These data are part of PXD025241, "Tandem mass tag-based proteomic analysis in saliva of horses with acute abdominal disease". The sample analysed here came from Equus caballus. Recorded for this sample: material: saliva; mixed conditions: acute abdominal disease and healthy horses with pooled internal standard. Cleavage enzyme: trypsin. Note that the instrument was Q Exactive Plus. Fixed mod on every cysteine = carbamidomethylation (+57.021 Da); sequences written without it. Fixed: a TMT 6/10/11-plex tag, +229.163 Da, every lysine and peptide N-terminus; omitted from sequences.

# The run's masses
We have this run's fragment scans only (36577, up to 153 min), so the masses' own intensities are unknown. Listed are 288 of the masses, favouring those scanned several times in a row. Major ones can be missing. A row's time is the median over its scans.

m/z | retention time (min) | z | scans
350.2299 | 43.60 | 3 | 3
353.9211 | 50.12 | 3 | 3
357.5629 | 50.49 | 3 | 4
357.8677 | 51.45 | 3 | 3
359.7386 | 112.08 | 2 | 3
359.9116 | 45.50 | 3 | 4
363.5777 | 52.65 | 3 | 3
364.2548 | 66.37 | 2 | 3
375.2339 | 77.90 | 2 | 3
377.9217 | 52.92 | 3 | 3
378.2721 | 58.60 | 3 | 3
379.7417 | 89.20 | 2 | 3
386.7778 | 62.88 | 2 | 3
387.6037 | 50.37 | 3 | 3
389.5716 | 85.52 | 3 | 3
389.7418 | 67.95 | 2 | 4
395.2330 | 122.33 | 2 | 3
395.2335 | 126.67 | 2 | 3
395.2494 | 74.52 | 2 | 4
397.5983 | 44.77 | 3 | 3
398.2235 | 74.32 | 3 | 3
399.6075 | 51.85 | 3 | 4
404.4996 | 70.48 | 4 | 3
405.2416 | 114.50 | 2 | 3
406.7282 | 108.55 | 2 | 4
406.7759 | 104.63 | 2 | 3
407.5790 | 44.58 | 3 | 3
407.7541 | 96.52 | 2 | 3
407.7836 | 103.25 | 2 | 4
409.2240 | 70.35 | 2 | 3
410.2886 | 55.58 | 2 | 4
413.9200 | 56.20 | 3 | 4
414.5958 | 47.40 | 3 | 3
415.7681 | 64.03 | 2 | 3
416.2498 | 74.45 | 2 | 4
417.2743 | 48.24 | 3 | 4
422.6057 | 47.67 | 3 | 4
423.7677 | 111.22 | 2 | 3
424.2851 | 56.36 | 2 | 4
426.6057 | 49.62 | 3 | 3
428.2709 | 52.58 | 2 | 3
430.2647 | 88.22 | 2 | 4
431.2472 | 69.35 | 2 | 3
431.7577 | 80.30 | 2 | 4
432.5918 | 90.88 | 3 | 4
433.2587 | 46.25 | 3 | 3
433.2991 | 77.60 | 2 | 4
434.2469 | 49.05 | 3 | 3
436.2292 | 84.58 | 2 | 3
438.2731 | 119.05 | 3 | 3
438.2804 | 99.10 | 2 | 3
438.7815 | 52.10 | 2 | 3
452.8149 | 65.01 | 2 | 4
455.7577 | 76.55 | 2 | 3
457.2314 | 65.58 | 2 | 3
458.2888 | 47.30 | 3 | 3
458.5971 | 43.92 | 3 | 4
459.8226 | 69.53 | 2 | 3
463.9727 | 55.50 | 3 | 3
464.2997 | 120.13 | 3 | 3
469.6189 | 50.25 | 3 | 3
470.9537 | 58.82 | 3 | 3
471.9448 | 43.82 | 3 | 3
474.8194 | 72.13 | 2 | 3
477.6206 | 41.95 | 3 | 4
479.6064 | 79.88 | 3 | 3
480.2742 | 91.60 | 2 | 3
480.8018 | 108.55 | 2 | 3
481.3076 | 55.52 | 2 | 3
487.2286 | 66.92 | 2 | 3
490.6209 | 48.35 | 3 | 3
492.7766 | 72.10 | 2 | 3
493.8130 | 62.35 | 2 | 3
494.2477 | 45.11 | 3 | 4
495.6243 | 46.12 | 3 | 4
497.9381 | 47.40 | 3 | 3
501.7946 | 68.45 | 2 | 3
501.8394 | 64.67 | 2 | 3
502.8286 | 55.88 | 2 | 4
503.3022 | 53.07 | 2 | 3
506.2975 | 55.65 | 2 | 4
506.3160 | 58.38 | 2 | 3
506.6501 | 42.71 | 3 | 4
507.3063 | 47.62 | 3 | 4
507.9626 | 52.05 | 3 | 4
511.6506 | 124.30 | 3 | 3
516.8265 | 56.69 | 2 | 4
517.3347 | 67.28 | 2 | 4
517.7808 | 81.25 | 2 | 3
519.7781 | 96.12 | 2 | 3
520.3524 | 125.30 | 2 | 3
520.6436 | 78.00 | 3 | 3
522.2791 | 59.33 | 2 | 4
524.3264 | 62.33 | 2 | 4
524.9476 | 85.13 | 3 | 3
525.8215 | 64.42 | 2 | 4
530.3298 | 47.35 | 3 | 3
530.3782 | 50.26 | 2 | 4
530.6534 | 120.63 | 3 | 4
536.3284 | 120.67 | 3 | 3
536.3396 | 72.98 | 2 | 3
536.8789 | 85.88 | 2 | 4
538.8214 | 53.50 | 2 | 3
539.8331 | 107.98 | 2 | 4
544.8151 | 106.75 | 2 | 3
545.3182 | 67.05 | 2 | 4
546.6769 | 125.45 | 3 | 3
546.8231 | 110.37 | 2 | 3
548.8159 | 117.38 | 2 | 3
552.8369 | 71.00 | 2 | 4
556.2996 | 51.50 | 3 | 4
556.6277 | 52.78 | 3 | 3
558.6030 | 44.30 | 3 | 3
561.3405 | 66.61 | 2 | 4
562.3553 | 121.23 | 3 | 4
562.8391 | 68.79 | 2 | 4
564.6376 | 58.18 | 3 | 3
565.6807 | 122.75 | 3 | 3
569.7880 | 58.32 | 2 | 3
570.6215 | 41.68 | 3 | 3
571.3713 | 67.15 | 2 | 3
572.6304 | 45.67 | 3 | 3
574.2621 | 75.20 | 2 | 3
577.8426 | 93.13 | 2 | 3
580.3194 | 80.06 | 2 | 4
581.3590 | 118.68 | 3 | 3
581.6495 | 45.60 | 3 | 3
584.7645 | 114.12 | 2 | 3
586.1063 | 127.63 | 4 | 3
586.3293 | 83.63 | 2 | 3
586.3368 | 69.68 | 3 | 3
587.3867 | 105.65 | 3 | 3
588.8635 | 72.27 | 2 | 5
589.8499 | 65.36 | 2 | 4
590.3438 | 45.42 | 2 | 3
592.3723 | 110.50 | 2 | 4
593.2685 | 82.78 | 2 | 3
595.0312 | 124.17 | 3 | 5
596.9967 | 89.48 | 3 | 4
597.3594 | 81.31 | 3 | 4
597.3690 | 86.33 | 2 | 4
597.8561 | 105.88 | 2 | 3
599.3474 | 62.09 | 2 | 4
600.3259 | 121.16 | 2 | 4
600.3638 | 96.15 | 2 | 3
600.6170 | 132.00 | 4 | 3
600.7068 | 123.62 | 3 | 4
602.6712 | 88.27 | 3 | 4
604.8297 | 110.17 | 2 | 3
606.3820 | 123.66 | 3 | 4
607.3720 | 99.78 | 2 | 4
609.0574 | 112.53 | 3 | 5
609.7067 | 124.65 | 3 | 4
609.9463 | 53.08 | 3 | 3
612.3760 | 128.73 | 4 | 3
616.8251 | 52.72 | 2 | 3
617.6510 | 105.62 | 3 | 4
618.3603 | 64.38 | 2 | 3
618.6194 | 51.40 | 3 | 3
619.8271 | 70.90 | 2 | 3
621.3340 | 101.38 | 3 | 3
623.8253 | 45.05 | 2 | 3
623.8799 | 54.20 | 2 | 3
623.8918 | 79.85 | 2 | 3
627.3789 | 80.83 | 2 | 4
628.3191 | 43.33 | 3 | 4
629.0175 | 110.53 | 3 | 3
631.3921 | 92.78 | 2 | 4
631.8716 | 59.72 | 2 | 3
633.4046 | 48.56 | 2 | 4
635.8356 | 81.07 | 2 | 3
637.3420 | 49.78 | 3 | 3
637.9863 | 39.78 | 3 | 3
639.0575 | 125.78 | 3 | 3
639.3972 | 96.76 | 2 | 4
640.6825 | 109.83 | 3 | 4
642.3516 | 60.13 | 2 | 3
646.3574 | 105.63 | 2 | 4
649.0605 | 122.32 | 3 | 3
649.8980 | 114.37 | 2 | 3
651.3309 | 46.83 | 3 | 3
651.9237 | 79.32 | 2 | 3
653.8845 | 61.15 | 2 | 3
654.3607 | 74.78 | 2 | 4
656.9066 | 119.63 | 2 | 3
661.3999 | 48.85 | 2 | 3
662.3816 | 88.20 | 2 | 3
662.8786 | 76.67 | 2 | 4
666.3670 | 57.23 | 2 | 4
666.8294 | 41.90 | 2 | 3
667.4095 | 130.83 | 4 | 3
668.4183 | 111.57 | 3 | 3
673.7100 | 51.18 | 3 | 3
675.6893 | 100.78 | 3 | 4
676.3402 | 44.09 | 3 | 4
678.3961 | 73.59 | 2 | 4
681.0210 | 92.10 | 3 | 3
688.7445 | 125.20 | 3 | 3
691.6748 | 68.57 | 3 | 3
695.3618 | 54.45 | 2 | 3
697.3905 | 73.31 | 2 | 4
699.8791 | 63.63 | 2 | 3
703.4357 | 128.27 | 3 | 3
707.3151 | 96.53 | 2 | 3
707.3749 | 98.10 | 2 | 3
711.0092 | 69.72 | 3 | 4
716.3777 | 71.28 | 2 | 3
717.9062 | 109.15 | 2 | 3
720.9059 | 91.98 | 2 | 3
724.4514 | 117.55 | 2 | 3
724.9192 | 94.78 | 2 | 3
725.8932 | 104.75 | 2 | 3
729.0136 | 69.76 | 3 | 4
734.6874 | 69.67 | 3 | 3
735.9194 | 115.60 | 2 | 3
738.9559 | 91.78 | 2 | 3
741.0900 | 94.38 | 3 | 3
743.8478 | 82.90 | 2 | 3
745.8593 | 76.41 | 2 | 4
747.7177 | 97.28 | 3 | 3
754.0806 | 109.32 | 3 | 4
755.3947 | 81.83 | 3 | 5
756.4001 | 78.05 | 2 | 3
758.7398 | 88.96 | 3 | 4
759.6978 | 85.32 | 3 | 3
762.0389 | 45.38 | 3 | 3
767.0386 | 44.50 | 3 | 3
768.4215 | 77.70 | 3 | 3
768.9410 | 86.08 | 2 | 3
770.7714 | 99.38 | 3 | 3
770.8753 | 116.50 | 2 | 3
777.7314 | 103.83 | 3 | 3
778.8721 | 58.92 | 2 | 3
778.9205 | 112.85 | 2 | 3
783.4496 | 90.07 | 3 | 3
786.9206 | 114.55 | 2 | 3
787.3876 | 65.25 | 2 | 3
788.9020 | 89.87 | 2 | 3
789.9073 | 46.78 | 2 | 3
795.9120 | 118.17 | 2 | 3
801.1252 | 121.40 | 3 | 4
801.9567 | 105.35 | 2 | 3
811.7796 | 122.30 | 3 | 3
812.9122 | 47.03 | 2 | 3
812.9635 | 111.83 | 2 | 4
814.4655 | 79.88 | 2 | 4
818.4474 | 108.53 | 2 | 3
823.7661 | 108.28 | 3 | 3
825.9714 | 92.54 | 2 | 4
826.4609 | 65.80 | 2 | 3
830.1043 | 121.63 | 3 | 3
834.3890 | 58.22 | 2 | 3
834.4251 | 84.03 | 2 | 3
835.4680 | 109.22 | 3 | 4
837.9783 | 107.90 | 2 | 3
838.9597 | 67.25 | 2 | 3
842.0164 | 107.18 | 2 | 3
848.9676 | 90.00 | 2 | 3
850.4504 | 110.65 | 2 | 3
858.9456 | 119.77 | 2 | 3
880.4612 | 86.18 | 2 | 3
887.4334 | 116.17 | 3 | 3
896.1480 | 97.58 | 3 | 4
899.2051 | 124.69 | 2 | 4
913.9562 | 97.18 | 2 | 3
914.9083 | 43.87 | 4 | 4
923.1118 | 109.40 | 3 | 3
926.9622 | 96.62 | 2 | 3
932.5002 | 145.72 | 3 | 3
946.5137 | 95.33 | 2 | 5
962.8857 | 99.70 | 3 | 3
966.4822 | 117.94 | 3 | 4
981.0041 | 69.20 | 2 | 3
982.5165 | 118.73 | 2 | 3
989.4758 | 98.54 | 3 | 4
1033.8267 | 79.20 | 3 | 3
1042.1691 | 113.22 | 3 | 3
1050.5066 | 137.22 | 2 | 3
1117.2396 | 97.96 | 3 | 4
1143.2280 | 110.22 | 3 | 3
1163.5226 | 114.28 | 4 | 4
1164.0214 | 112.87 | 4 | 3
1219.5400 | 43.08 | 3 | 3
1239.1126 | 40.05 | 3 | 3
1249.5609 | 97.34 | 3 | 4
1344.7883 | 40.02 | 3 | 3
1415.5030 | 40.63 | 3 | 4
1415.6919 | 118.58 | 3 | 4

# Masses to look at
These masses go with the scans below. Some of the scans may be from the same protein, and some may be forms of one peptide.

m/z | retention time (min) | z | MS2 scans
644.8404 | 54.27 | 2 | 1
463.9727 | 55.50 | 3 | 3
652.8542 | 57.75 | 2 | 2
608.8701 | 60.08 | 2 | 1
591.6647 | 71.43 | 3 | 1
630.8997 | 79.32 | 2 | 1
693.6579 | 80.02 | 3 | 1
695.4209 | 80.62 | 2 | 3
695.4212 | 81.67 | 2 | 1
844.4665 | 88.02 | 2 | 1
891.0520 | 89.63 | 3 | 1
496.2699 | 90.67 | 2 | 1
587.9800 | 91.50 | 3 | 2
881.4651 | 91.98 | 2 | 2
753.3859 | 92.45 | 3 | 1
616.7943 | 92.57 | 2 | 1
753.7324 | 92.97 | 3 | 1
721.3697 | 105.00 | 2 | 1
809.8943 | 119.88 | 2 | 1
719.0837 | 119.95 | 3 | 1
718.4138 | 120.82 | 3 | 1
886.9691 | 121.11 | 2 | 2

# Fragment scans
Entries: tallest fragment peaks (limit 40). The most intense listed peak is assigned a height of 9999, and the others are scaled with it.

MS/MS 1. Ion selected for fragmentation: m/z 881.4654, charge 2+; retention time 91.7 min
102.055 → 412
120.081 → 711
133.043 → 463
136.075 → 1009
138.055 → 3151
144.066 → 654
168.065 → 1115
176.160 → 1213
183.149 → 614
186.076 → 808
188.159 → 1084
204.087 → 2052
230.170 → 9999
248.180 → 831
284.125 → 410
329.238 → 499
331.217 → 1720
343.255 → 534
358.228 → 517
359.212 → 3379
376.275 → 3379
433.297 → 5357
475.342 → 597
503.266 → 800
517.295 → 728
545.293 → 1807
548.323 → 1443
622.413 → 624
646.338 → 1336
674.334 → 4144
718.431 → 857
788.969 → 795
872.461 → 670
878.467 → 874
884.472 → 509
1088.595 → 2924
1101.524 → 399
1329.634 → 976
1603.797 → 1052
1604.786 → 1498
Sequence: EWEPICGIDGK - 99%
Ion assignments:
m/z 376.28: y1
m/z 433.30: y2
m/z 548.32: y3
m/z 718.43: y5
m/z 878.47: y6
m/z 1088.60: y8
m/z 359.21: b1
m/z 545.29: b2
m/z 674.33: b3
m/z 884.47: b5
m/z 1101.52: b7
m/z 1329.63: b9
m/z 331.22: a1
m/z 517.30: a2
m/z 646.34: a3
m/z 872.46: precursor-18(2+)
m/z 102.06: Imm-E
m/z 133.04: Imm-C(cam)
m/z 230.17: intact tag

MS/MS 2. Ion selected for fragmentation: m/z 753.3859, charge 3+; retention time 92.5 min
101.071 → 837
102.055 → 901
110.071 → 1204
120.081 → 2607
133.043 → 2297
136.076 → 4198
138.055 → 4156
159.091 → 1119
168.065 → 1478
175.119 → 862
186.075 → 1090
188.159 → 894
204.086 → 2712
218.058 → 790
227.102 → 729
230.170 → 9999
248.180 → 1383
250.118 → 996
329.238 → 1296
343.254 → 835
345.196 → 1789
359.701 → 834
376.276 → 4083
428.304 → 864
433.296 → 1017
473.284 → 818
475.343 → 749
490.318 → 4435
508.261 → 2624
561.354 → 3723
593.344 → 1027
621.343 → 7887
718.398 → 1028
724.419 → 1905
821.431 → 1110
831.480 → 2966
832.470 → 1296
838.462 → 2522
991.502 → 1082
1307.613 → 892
Sequence: DYLPLCGSDGINYANK - 99%
Ion assignments:
m/z 376.28: y1
m/z 490.32: y2
m/z 561.35: y3
m/z 724.42: y4
m/z 838.46: y5
m/z 345.20: b1
m/z 508.26: b2
m/z 621.34: b3
m/z 718.40: b4
m/z 831.48: b5
m/z 991.50: b6
m/z 1307.61: b10
m/z 821.43: y5-17
m/z 593.34: a3
m/z 218.06: int(CG)
m/z 133.04: Imm-C(cam)
m/z 136.08: Imm-Y
m/z 230.17: intact tag

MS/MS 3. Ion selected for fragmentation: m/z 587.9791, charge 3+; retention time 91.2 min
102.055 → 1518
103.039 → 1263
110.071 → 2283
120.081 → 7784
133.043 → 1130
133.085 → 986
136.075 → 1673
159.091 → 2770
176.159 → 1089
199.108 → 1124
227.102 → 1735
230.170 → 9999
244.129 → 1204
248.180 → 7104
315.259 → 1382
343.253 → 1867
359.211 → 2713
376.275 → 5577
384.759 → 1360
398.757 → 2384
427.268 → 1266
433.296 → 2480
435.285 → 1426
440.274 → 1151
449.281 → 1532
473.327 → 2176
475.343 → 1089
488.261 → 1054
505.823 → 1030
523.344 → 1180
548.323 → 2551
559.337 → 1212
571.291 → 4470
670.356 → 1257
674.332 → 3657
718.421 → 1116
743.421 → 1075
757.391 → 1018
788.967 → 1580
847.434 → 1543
Same neutral mass as scan 1, in a different charge state. Shared peaks include that scan's b1, b3, y1, y2, y3 and y5.
Sequence: EWEPICGIDGK - 99%
Ion assignments:
m/z 376.28: y1
m/z 433.30: y2
m/z 548.32: y3
m/z 718.42: y5
m/z 359.21: b1
m/z 674.33: b3
m/z 102.06: Imm-E
m/z 133.04: Imm-C(cam)
m/z 159.09: Imm-W
m/z 230.17: intact tag

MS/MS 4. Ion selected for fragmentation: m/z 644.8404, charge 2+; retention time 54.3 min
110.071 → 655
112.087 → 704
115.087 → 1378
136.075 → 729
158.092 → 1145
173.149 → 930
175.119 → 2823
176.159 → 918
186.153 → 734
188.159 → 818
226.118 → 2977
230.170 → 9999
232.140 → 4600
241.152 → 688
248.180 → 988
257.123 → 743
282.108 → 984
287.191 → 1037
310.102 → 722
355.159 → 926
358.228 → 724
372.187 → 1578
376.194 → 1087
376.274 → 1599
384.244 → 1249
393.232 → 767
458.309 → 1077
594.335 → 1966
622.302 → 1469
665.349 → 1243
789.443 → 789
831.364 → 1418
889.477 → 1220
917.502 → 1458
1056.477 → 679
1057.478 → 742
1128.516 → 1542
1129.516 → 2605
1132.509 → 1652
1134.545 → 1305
Sequence: EENNDVALR - 45%; or something unlisted - 55%
Ion assignments:
m/z 175.12: y1
m/z 458.31: y4
m/z 831.36: b5
m/z 158.09: y1-17
m/z 112.09: Imm-R-17
m/z 230.17: intact tag

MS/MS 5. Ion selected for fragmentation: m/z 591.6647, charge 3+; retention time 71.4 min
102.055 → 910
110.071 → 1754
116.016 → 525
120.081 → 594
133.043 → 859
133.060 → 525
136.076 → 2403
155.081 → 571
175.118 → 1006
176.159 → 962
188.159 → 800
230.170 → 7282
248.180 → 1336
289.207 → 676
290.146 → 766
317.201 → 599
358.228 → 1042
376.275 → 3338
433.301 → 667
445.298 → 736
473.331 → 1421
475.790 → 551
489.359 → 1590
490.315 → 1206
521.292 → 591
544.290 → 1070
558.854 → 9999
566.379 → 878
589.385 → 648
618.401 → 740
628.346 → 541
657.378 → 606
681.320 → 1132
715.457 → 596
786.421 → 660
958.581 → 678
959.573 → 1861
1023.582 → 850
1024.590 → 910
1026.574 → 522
Sequence: EGQLEQSGPELK - 99%
Ion assignments:
m/z 376.28: y1
m/z 489.36: y2
m/z 618.40: y3
m/z 715.46: y4
m/z 358.23: y4(2+)
m/z 544.29: b3
m/z 657.38: b4
m/z 786.42: b5
m/z 102.06: Imm-E
m/z 230.17: intact tag

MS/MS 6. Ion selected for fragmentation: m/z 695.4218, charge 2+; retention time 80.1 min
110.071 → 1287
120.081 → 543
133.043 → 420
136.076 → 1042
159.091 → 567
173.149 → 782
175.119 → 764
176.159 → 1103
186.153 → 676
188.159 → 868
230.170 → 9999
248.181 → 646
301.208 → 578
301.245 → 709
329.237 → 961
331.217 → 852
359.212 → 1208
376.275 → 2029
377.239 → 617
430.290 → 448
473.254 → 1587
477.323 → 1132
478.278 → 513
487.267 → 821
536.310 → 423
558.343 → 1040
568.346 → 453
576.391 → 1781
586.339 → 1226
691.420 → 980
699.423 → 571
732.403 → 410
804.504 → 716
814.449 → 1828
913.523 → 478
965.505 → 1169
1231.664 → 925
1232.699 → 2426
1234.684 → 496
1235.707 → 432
Sequence: ENIIDVTK - 99%
Ion assignments:
m/z 376.28: y1
m/z 477.32: y2
m/z 576.39: y3
m/z 691.42: y4
m/z 804.50: y5
m/z 359.21: b1
m/z 473.25: b2
m/z 586.34: b3
m/z 699.42: b4
m/z 814.45: b5
m/z 913.52: b6
m/z 331.22: a1
m/z 558.34: a3
m/z 230.17: intact tag

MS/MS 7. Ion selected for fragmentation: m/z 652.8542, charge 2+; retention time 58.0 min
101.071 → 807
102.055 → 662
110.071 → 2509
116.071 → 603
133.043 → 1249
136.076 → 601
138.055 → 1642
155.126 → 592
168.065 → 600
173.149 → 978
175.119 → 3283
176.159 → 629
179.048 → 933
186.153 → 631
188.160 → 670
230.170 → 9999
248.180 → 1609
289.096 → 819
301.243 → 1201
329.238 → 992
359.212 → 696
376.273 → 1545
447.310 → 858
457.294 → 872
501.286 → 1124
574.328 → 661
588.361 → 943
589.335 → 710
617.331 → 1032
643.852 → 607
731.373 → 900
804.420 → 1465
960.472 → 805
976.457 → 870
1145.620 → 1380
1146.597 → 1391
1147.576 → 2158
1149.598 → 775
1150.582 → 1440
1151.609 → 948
Sequence: VGDTEASAVAR - 99%
Ion assignments:
m/z 175.12: y1
m/z 574.33: y6
m/z 804.42: y8
m/z 976.46: y10
m/z 329.24: b1
m/z 501.29: b3
m/z 731.37: b5
m/z 960.47: b8
m/z 301.24: a1
m/z 643.85: precursor-18(2+)
m/z 102.06: Imm-E
m/z 230.17: intact tag

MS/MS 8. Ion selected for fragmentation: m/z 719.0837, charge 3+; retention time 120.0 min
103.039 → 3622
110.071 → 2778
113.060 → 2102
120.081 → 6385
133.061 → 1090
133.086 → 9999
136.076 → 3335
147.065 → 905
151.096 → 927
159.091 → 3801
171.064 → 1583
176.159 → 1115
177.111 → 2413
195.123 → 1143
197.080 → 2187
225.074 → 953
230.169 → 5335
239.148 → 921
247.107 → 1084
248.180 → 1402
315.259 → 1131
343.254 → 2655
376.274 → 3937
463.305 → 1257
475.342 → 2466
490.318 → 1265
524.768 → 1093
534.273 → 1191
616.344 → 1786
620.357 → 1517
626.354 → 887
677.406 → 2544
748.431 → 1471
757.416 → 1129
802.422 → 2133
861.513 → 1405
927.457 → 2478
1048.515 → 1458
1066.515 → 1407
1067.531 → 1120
Sequence: ISGEWYTIILASDVK via the M+2 peak - 99%
Ion assignments:
m/z 376.27: y1
m/z 475.34: y2
m/z 677.41: y4
m/z 748.43: y5
m/z 861.51: y6
m/z 343.25: b1
m/z 616.34: b4
m/z 802.42: b5
m/z 1066.52: b7
m/z 1048.52: b7-18
m/z 315.26: a1
m/z 136.08: Imm-Y
m/z 159.09: Imm-W
m/z 230.17: intact tag

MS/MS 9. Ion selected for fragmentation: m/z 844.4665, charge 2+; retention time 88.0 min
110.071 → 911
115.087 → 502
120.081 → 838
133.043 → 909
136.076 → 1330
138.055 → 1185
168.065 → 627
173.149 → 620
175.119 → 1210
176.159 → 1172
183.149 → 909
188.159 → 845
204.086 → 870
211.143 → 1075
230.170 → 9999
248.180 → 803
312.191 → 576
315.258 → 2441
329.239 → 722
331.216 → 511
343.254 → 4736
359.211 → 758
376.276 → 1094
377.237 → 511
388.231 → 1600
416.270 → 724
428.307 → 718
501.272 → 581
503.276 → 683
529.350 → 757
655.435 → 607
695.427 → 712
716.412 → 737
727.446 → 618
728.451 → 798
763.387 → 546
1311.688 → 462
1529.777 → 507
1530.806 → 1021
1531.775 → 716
Sequence: FGQGSGPIVLDNVR - 60%; or something unlisted - 40%
Ion assignments:
m/z 175.12: y1
m/z 388.23: y3
m/z 1311.69: y13
m/z 377.24: b1
m/z 763.39: b6
m/z 120.08: Imm-F
m/z 230.17: intact tag

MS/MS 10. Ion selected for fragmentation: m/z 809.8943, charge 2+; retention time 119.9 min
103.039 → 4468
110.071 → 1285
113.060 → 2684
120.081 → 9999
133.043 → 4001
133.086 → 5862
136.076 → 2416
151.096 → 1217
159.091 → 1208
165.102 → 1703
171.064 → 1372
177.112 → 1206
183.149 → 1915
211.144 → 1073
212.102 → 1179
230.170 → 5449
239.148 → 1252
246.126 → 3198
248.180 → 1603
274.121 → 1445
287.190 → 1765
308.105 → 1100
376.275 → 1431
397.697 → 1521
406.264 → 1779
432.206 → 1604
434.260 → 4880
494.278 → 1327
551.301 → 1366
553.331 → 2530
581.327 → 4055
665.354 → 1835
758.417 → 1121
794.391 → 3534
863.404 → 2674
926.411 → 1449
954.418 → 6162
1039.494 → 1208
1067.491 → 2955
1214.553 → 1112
Sequence: TYGNECIFCLL - 99%
Ion assignments:
m/z 494.28: b2
m/z 551.30: b3
m/z 665.35: b4
m/z 794.39: b5
m/z 954.42: b6
m/z 1067.49: b7
m/z 1214.55: b8
m/z 120.08: Imm-F
m/z 133.04: Imm-C(cam)
m/z 136.08: Imm-Y
m/z 230.17: intact tag

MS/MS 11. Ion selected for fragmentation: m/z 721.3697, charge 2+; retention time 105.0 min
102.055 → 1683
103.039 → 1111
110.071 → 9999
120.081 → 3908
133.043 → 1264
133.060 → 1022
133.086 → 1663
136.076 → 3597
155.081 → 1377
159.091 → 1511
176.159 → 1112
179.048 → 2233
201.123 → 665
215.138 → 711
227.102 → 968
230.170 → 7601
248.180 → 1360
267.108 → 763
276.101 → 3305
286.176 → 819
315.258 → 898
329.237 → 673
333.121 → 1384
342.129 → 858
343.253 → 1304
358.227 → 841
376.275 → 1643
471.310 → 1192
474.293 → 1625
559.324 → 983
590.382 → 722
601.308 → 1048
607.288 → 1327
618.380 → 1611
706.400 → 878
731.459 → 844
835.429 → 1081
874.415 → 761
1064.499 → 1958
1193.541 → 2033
Sequence: GALFLTNYGPC - 85%; or something unlisted - 15%
Ion assignments:
m/z 179.05: y1
m/z 276.10: y2
m/z 333.12: y3
m/z 358.23: b2
m/z 471.31: b3
m/z 618.38: b4
m/z 731.46: b5
m/z 590.38: a4
m/z 120.08: Imm-F
m/z 133.04: Imm-C(cam)
m/z 136.08: Imm-Y
m/z 230.17: intact tag

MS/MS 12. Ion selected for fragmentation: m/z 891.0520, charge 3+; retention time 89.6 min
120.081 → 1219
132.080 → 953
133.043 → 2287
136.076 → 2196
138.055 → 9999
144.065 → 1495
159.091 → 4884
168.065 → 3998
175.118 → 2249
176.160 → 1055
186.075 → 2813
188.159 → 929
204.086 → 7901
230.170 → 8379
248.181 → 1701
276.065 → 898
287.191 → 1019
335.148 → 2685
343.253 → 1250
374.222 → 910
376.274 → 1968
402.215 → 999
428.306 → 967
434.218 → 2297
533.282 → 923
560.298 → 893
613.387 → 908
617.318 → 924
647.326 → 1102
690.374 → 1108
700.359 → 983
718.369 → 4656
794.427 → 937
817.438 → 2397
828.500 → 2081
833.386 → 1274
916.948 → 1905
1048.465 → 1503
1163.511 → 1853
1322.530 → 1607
Sequence: GSWGTVCDDDWDTNDANVVCR - 98%
Ion assignments:
m/z 175.12: y1
m/z 335.15: y2
m/z 434.22: y3
m/z 533.28: y4
m/z 647.33: y5
m/z 833.39: y7
m/z 1048.47: y9
m/z 1163.51: y10
m/z 287.19: b1
m/z 374.22: b2
m/z 560.30: b3
m/z 617.32: b4
m/z 718.37: b5
m/z 817.44: b6
m/z 1322.53: b10
m/z 700.36: b5-18
m/z 690.37: a5
m/z 133.04: Imm-C(cam)
m/z 159.09: Imm-W
m/z 230.17: intact tag

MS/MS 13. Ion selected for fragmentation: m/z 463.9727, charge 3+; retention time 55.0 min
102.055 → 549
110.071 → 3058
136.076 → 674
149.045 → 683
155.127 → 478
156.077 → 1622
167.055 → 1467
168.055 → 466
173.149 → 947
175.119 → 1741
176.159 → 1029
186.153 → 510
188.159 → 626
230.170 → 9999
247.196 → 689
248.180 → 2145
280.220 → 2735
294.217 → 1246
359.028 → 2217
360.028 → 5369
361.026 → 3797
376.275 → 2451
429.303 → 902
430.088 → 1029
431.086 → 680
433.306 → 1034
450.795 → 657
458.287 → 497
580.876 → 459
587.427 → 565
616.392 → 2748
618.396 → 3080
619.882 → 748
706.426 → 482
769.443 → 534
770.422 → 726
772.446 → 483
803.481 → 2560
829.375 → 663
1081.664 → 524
Sequence: KPGSSVK - 65%; or something unlisted - 35%
Ion assignments:
m/z 376.28: y1
m/z 706.43: y5
m/z 803.48: y6
m/z 587.43: b1
m/z 294.22: b1(2+)
m/z 458.29: b5(2+)
m/z 230.17: intact tag

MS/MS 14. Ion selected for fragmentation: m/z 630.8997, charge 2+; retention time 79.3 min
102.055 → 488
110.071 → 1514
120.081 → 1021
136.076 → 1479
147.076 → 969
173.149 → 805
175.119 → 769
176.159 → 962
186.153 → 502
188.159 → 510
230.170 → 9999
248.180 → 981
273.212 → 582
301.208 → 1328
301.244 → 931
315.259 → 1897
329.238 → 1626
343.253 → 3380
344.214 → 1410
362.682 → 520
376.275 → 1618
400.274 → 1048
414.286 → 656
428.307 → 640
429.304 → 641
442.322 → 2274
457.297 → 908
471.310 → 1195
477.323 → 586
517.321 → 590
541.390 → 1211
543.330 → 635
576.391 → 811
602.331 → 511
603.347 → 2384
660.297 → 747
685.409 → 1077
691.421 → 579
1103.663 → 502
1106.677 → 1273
Against scan 6, this peptide measures about 129.04 Da lighter. Shared peaks include that scan's y1, y2, y3 and y4. Moved by the same mass: that scan's b2 to 344.21 (b1 here), b3 to 457.30 (b2 here), b5 to 685.41 (b4 here).
Sequence: NIIDVTK - 90%
Ion assignments:
m/z 376.28: y1
m/z 477.32: y2
m/z 576.39: y3
m/z 691.42: y4
m/z 344.21: b1
m/z 457.30: b2
m/z 685.41: b4
m/z 429.30: a2
m/z 230.17: intact tag

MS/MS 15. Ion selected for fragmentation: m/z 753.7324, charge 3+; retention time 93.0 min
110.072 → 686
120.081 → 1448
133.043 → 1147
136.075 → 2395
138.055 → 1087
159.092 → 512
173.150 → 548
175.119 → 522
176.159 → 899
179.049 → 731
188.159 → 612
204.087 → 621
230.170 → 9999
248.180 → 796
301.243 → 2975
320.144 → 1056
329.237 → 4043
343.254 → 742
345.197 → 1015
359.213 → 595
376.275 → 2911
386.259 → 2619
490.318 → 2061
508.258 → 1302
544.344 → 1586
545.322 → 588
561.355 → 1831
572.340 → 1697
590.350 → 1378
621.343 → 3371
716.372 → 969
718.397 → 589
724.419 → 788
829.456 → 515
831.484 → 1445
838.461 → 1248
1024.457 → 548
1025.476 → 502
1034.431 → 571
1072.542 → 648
Sequence: DYLPLCGSDGINYANK via the M+1 peak - 90%
Ion assignments:
m/z 376.28: y1
m/z 490.32: y2
m/z 561.36: y3
m/z 724.42: y4
m/z 838.46: y5
m/z 345.20: b1
m/z 508.26: b2
m/z 621.34: b3
m/z 718.40: b4
m/z 831.48: b5
m/z 133.04: Imm-C(cam)
m/z 136.08: Imm-Y
m/z 230.17: intact tag

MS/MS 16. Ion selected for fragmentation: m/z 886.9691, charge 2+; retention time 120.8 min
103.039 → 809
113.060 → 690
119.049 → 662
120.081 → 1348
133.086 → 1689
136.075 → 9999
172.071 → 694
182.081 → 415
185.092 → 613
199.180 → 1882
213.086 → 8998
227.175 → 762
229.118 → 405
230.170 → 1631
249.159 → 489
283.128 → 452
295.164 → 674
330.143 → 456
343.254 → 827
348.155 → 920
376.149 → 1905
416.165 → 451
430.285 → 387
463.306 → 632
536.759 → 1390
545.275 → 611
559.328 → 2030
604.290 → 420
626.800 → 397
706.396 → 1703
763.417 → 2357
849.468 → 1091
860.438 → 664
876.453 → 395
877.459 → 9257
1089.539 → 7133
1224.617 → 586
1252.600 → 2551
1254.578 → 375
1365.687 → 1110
Sequence: LSEFGNPDYIIIY - 99%
Ion assignments:
m/z 182.08: y1
m/z 295.16: y2
m/z 343.25: b1
m/z 430.29: b2
m/z 559.33: b3
m/z 706.40: b4
m/z 763.42: b5
m/z 877.46: b6
m/z 1089.54: b8
m/z 1252.60: b9
m/z 1365.69: b10
m/z 860.44: b6-17
m/z 849.47: a6
m/z 172.07: int(GN)
m/z 185.09: int(PD-28)
m/z 199.18: int(II-28)
m/z 213.09: int(PD)
m/z 227.18: int(II)
m/z 376.15: int(PDY)
m/z 120.08: Imm-F
m/z 136.08: Imm-Y
m/z 230.17: intact tag

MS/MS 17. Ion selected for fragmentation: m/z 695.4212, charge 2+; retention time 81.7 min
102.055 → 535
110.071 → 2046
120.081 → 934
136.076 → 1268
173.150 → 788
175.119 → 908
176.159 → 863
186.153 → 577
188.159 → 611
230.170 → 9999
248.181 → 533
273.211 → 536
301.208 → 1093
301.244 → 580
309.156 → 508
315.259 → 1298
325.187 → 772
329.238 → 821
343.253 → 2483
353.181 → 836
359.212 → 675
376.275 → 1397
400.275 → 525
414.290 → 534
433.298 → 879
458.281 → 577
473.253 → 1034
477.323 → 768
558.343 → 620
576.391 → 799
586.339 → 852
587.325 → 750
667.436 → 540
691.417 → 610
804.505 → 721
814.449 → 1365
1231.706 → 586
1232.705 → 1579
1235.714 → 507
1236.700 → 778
The same precursor as scan 6, but 2 min later. The peaks in common include that scan's b2, b3, b5, y1, y2, y3, y4 and y5.
Sequence: ENIIDVTK - 99%
Ion assignments:
m/z 376.28: y1
m/z 477.32: y2
m/z 576.39: y3
m/z 691.42: y4
m/z 804.51: y5
m/z 359.21: b1
m/z 473.25: b2
m/z 586.34: b3
m/z 814.45: b5
m/z 558.34: a3
m/z 102.06: Imm-E
m/z 230.17: intact tag

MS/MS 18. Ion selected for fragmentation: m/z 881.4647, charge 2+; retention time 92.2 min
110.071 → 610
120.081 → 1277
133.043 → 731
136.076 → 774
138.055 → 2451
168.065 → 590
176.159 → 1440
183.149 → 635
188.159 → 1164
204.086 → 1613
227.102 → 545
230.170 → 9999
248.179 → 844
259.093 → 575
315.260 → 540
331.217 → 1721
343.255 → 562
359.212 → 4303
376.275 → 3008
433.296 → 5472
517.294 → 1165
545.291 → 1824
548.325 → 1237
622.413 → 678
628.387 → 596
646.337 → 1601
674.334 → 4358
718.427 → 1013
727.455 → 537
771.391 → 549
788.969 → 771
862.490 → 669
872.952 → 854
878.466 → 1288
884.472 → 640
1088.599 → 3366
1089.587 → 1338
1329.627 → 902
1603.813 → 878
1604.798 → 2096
The same neutral mass as scan 3, at another charge. Shared peaks include scan 3's b1, b3, y1, y2, y3 and y5.
Sequence: EWEPICGIDGK - 99%
Ion assignments:
m/z 376.28: y1
m/z 433.30: y2
m/z 548.33: y3
m/z 718.43: y5
m/z 878.47: y6
m/z 1088.60: y8
m/z 359.21: b1
m/z 545.29: b2
m/z 674.33: b3
m/z 771.39: b4
m/z 884.47: b5
m/z 1329.63: b9
m/z 331.22: a1
m/z 517.29: a2
m/z 646.34: a3
m/z 872.95: precursor-17(2+)
m/z 227.10: int(EP)
m/z 133.04: Imm-C(cam)
m/z 230.17: intact tag

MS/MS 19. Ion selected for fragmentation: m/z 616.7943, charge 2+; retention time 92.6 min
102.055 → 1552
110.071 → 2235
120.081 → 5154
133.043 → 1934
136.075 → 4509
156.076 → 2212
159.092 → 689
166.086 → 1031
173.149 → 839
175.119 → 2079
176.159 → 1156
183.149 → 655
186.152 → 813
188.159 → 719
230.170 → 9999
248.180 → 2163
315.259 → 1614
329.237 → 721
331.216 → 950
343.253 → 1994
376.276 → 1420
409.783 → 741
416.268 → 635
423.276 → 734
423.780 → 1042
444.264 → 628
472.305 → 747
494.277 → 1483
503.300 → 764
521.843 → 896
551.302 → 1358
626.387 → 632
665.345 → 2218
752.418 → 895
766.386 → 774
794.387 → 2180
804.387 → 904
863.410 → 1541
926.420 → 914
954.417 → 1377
Against scan 10, the neutral mass is about 386.20 Da lighter. Shared peaks include scan 10's b2, b3, b4, b5 and b6.
Sequence: TYGNECIF - 99%
Ion assignments:
m/z 166.09: y1
m/z 331.22: b1
m/z 494.28: b2
m/z 551.30: b3
m/z 665.35: b4
m/z 794.39: b5
m/z 954.42: b6
m/z 926.42: a6
m/z 102.06: Imm-E
m/z 120.08: Imm-F
m/z 133.04: Imm-C(cam)
m/z 136.08: Imm-Y
m/z 230.17: intact tag

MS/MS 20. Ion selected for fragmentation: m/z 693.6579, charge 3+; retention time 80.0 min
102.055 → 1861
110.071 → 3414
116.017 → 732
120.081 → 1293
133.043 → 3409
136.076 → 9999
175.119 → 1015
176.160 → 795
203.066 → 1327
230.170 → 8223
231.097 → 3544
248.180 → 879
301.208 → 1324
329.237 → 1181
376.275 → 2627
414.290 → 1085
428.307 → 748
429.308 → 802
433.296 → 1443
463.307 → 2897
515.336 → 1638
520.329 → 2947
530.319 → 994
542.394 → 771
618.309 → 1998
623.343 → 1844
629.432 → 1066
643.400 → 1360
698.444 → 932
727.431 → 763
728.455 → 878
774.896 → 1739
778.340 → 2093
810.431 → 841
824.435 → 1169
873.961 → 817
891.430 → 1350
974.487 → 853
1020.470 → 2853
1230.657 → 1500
Sequence: CIDCLEYSDACSK - 99%
Ion assignments:
m/z 376.28: y1
m/z 463.31: y2
m/z 623.34: y3
m/z 618.31: b3
m/z 778.34: b4
m/z 891.43: b5
m/z 1020.47: b6
m/z 102.06: Imm-E
m/z 133.04: Imm-C(cam)
m/z 136.08: Imm-Y
m/z 230.17: intact tag

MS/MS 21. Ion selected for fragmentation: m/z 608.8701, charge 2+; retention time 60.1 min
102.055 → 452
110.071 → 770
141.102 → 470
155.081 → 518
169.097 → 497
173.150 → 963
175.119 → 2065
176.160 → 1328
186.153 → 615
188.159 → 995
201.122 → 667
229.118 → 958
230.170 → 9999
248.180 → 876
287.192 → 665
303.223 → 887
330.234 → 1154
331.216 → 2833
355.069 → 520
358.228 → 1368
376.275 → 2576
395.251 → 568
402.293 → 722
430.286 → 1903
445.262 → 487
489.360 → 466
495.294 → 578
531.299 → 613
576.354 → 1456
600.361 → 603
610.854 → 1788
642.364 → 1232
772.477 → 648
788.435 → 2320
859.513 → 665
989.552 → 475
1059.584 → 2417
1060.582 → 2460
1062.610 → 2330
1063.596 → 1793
Sequence: QSGPELK - 65%; or something unlisted - 35%
Ion assignments:
m/z 376.28: y1
m/z 489.36: y2
m/z 772.48: y5
m/z 859.51: y6
m/z 358.23: b1
m/z 445.26: b2
m/z 330.23: a1
m/z 600.36: precursor-17(2+)
m/z 102.06: Imm-E
m/z 230.17: intact tag

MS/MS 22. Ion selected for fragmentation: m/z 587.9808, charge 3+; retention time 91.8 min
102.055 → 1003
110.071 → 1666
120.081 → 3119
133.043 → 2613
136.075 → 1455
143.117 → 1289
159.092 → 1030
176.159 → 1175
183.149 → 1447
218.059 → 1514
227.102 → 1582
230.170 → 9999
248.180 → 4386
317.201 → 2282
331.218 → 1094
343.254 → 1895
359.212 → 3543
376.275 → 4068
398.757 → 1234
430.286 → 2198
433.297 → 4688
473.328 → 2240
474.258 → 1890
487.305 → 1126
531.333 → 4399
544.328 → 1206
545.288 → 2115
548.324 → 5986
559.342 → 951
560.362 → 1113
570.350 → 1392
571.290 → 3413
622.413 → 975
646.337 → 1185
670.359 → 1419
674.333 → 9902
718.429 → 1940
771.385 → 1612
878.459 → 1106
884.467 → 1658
Same neutral mass as scan 1, in a different charge state and at about the same time. Recurring here: that scan's b2, b3, b5, y1, y2, y3, y5 and y6.
Sequence: EWEPICGIDGK - 99%
Ion assignments:
m/z 376.28: y1
m/z 433.30: y2
m/z 548.32: y3
m/z 718.43: y5
m/z 878.46: y6
m/z 359.21: b1
m/z 545.29: b2
m/z 674.33: b3
m/z 771.39: b4
m/z 884.47: b5
m/z 331.22: a1
m/z 646.34: a3
m/z 218.06: int(CG)
m/z 227.10: int(EP)
m/z 102.06: Imm-E
m/z 133.04: Imm-C(cam)
m/z 159.09: Imm-W
m/z 230.17: intact tag

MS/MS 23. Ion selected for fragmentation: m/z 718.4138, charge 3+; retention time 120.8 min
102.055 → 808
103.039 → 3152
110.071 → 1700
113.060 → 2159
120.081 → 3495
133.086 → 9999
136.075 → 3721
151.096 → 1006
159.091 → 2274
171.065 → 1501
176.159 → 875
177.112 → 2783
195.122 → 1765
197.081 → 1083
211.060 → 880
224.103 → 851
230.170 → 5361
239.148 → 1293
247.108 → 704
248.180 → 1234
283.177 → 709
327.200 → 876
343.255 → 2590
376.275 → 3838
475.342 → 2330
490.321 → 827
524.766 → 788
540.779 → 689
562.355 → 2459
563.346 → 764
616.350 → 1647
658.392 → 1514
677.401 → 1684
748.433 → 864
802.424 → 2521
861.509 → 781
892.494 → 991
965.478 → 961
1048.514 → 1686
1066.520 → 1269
Sequence: ISGEWYTIILASDVK - 99%
Ion assignments:
m/z 376.28: y1
m/z 475.34: y2
m/z 677.40: y4
m/z 748.43: y5
m/z 861.51: y6
m/z 343.26: b1
m/z 616.35: b4
m/z 802.42: b5
m/z 965.48: b6
m/z 1066.52: b7
m/z 1048.51: b7-18
m/z 102.06: Imm-E
m/z 136.08: Imm-Y
m/z 159.09: Imm-W
m/z 230.17: intact tag

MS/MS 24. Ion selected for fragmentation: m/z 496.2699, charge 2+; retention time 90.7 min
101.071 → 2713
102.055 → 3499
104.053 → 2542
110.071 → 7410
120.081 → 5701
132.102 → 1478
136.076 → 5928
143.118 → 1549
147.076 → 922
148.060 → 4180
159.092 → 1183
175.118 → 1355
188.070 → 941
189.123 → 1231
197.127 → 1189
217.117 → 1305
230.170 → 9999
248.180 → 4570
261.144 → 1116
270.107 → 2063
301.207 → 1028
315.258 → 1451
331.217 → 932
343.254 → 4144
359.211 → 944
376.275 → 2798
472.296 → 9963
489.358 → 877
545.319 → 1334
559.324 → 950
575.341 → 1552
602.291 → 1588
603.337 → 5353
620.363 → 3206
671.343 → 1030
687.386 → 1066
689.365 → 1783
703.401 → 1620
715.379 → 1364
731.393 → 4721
Sequence: EDAGGRR via the M+2 peak - 30%; or something unlisted - 70%
Ion assignments:
m/z 175.12: y1
m/z 331.22: y2
m/z 359.21: b1
m/z 602.29: b4
m/z 102.06: Imm-E
m/z 230.17: intact tag

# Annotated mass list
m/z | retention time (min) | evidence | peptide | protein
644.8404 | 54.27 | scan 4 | EENNDVALR (only a guess) | Lipocalin/cytosolic fatty-acid binding domain-containing protein (A0A3Q2HUS7), if the peptide is right
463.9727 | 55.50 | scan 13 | KPGSSVK (uncertain) | Ig-like domain-containing protein (A0A3Q2HIK4), if the peptide is right
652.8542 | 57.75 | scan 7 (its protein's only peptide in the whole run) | VGDTEASAVAR | A1BG (rests on one peptide)
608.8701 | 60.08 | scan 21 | QSGPELK (uncertain) | Ig-like domain-containing protein (A0A3Q2HIK4), if the peptide is right
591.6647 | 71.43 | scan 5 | EGQLEQSGPELK | Ig-like domain-containing protein (A0A3Q2HIK4)
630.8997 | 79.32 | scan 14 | NIIDVTK | Lipocalin/cytosolic fatty-acid binding domain-containing protein (A0A3Q2HUS7)
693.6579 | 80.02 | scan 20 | CIDCLEYSDACSK | Double-headed protease inhibitor, submandibular gland (A0A3Q2H485)
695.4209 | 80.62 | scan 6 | ENIIDVTK | Lipocalin/cytosolic fatty-acid binding domain-containing protein (A0A3Q2HUS7)
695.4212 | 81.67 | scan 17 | ENIIDVTK | Lipocalin/cytosolic fatty-acid binding domain-containing protein (A0A3Q2HUS7)
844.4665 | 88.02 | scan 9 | FGQGSGPIVLDNVR (uncertain) | dmbt1, if the peptide is right
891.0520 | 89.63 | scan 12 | GSWGTVCDDDWDTNDANVVCR | dmbt1
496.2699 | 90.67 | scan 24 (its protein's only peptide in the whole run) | EDAGGRR via the M+2 peak (only a guess) | A1BG, if the peptide is right (rests on one peptide)
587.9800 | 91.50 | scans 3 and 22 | EWEPICGIDGK | Double-headed protease inhibitor, submandibular gland (A0A3Q2H485)
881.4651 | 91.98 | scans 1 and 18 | EWEPICGIDGK | Double-headed protease inhibitor, submandibular gland (A0A3Q2H485)
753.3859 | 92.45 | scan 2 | DYLPLCGSDGINYANK | Double-headed protease inhibitor, submandibular gland (A0A3Q2H485)
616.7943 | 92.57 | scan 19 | TYGNECIF | Double-headed protease inhibitor, submandibular gland (A0A3Q2H485)
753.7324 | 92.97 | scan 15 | DYLPLCGSDGINYANK via the M+1 peak | Double-headed protease inhibitor, submandibular gland (A0A3Q2H485)
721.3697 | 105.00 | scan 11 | GALFLTNYGPC | Double-headed protease inhibitor, submandibular gland (A0A3Q2H485)
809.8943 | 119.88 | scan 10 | TYGNECIFCLL | Double-headed protease inhibitor, submandibular gland (A0A3Q2H485)
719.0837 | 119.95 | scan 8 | ISGEWYTIILASDVK via the M+2 peak | Lipocalin/cytosolic fatty-acid binding domain-containing protein (A0A3Q2HUS7)
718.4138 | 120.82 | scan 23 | ISGEWYTIILASDVK | Lipocalin/cytosolic fatty-acid binding domain-containing protein (A0A3Q2HUS7)
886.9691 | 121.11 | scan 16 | LSEFGNPDYIIIY | Lipocalin/cytosolic fatty-acid binding domain-containing protein (A0A3Q2HUS7)

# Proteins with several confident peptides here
- Scans 1, 2, 3, 10, 11, 15, 18, 19, 20 and 22: 6 peptides of Double-headed protease inhibitor, submandibular gland (A0A3Q2H485). These scans cover residues 18-39, 55-83 and 95-105 of its 105 residues.
- Scans 6, 8, 14, 16, 17 and 23: 4 peptides of Lipocalin/cytosolic fatty-acid binding domain-containing protein (LOC100056127, A0A3Q2HUS7). These scans cover residues 56-70, 134-146 and 188-195 of its 202 residues. Scan 4 may belong here too.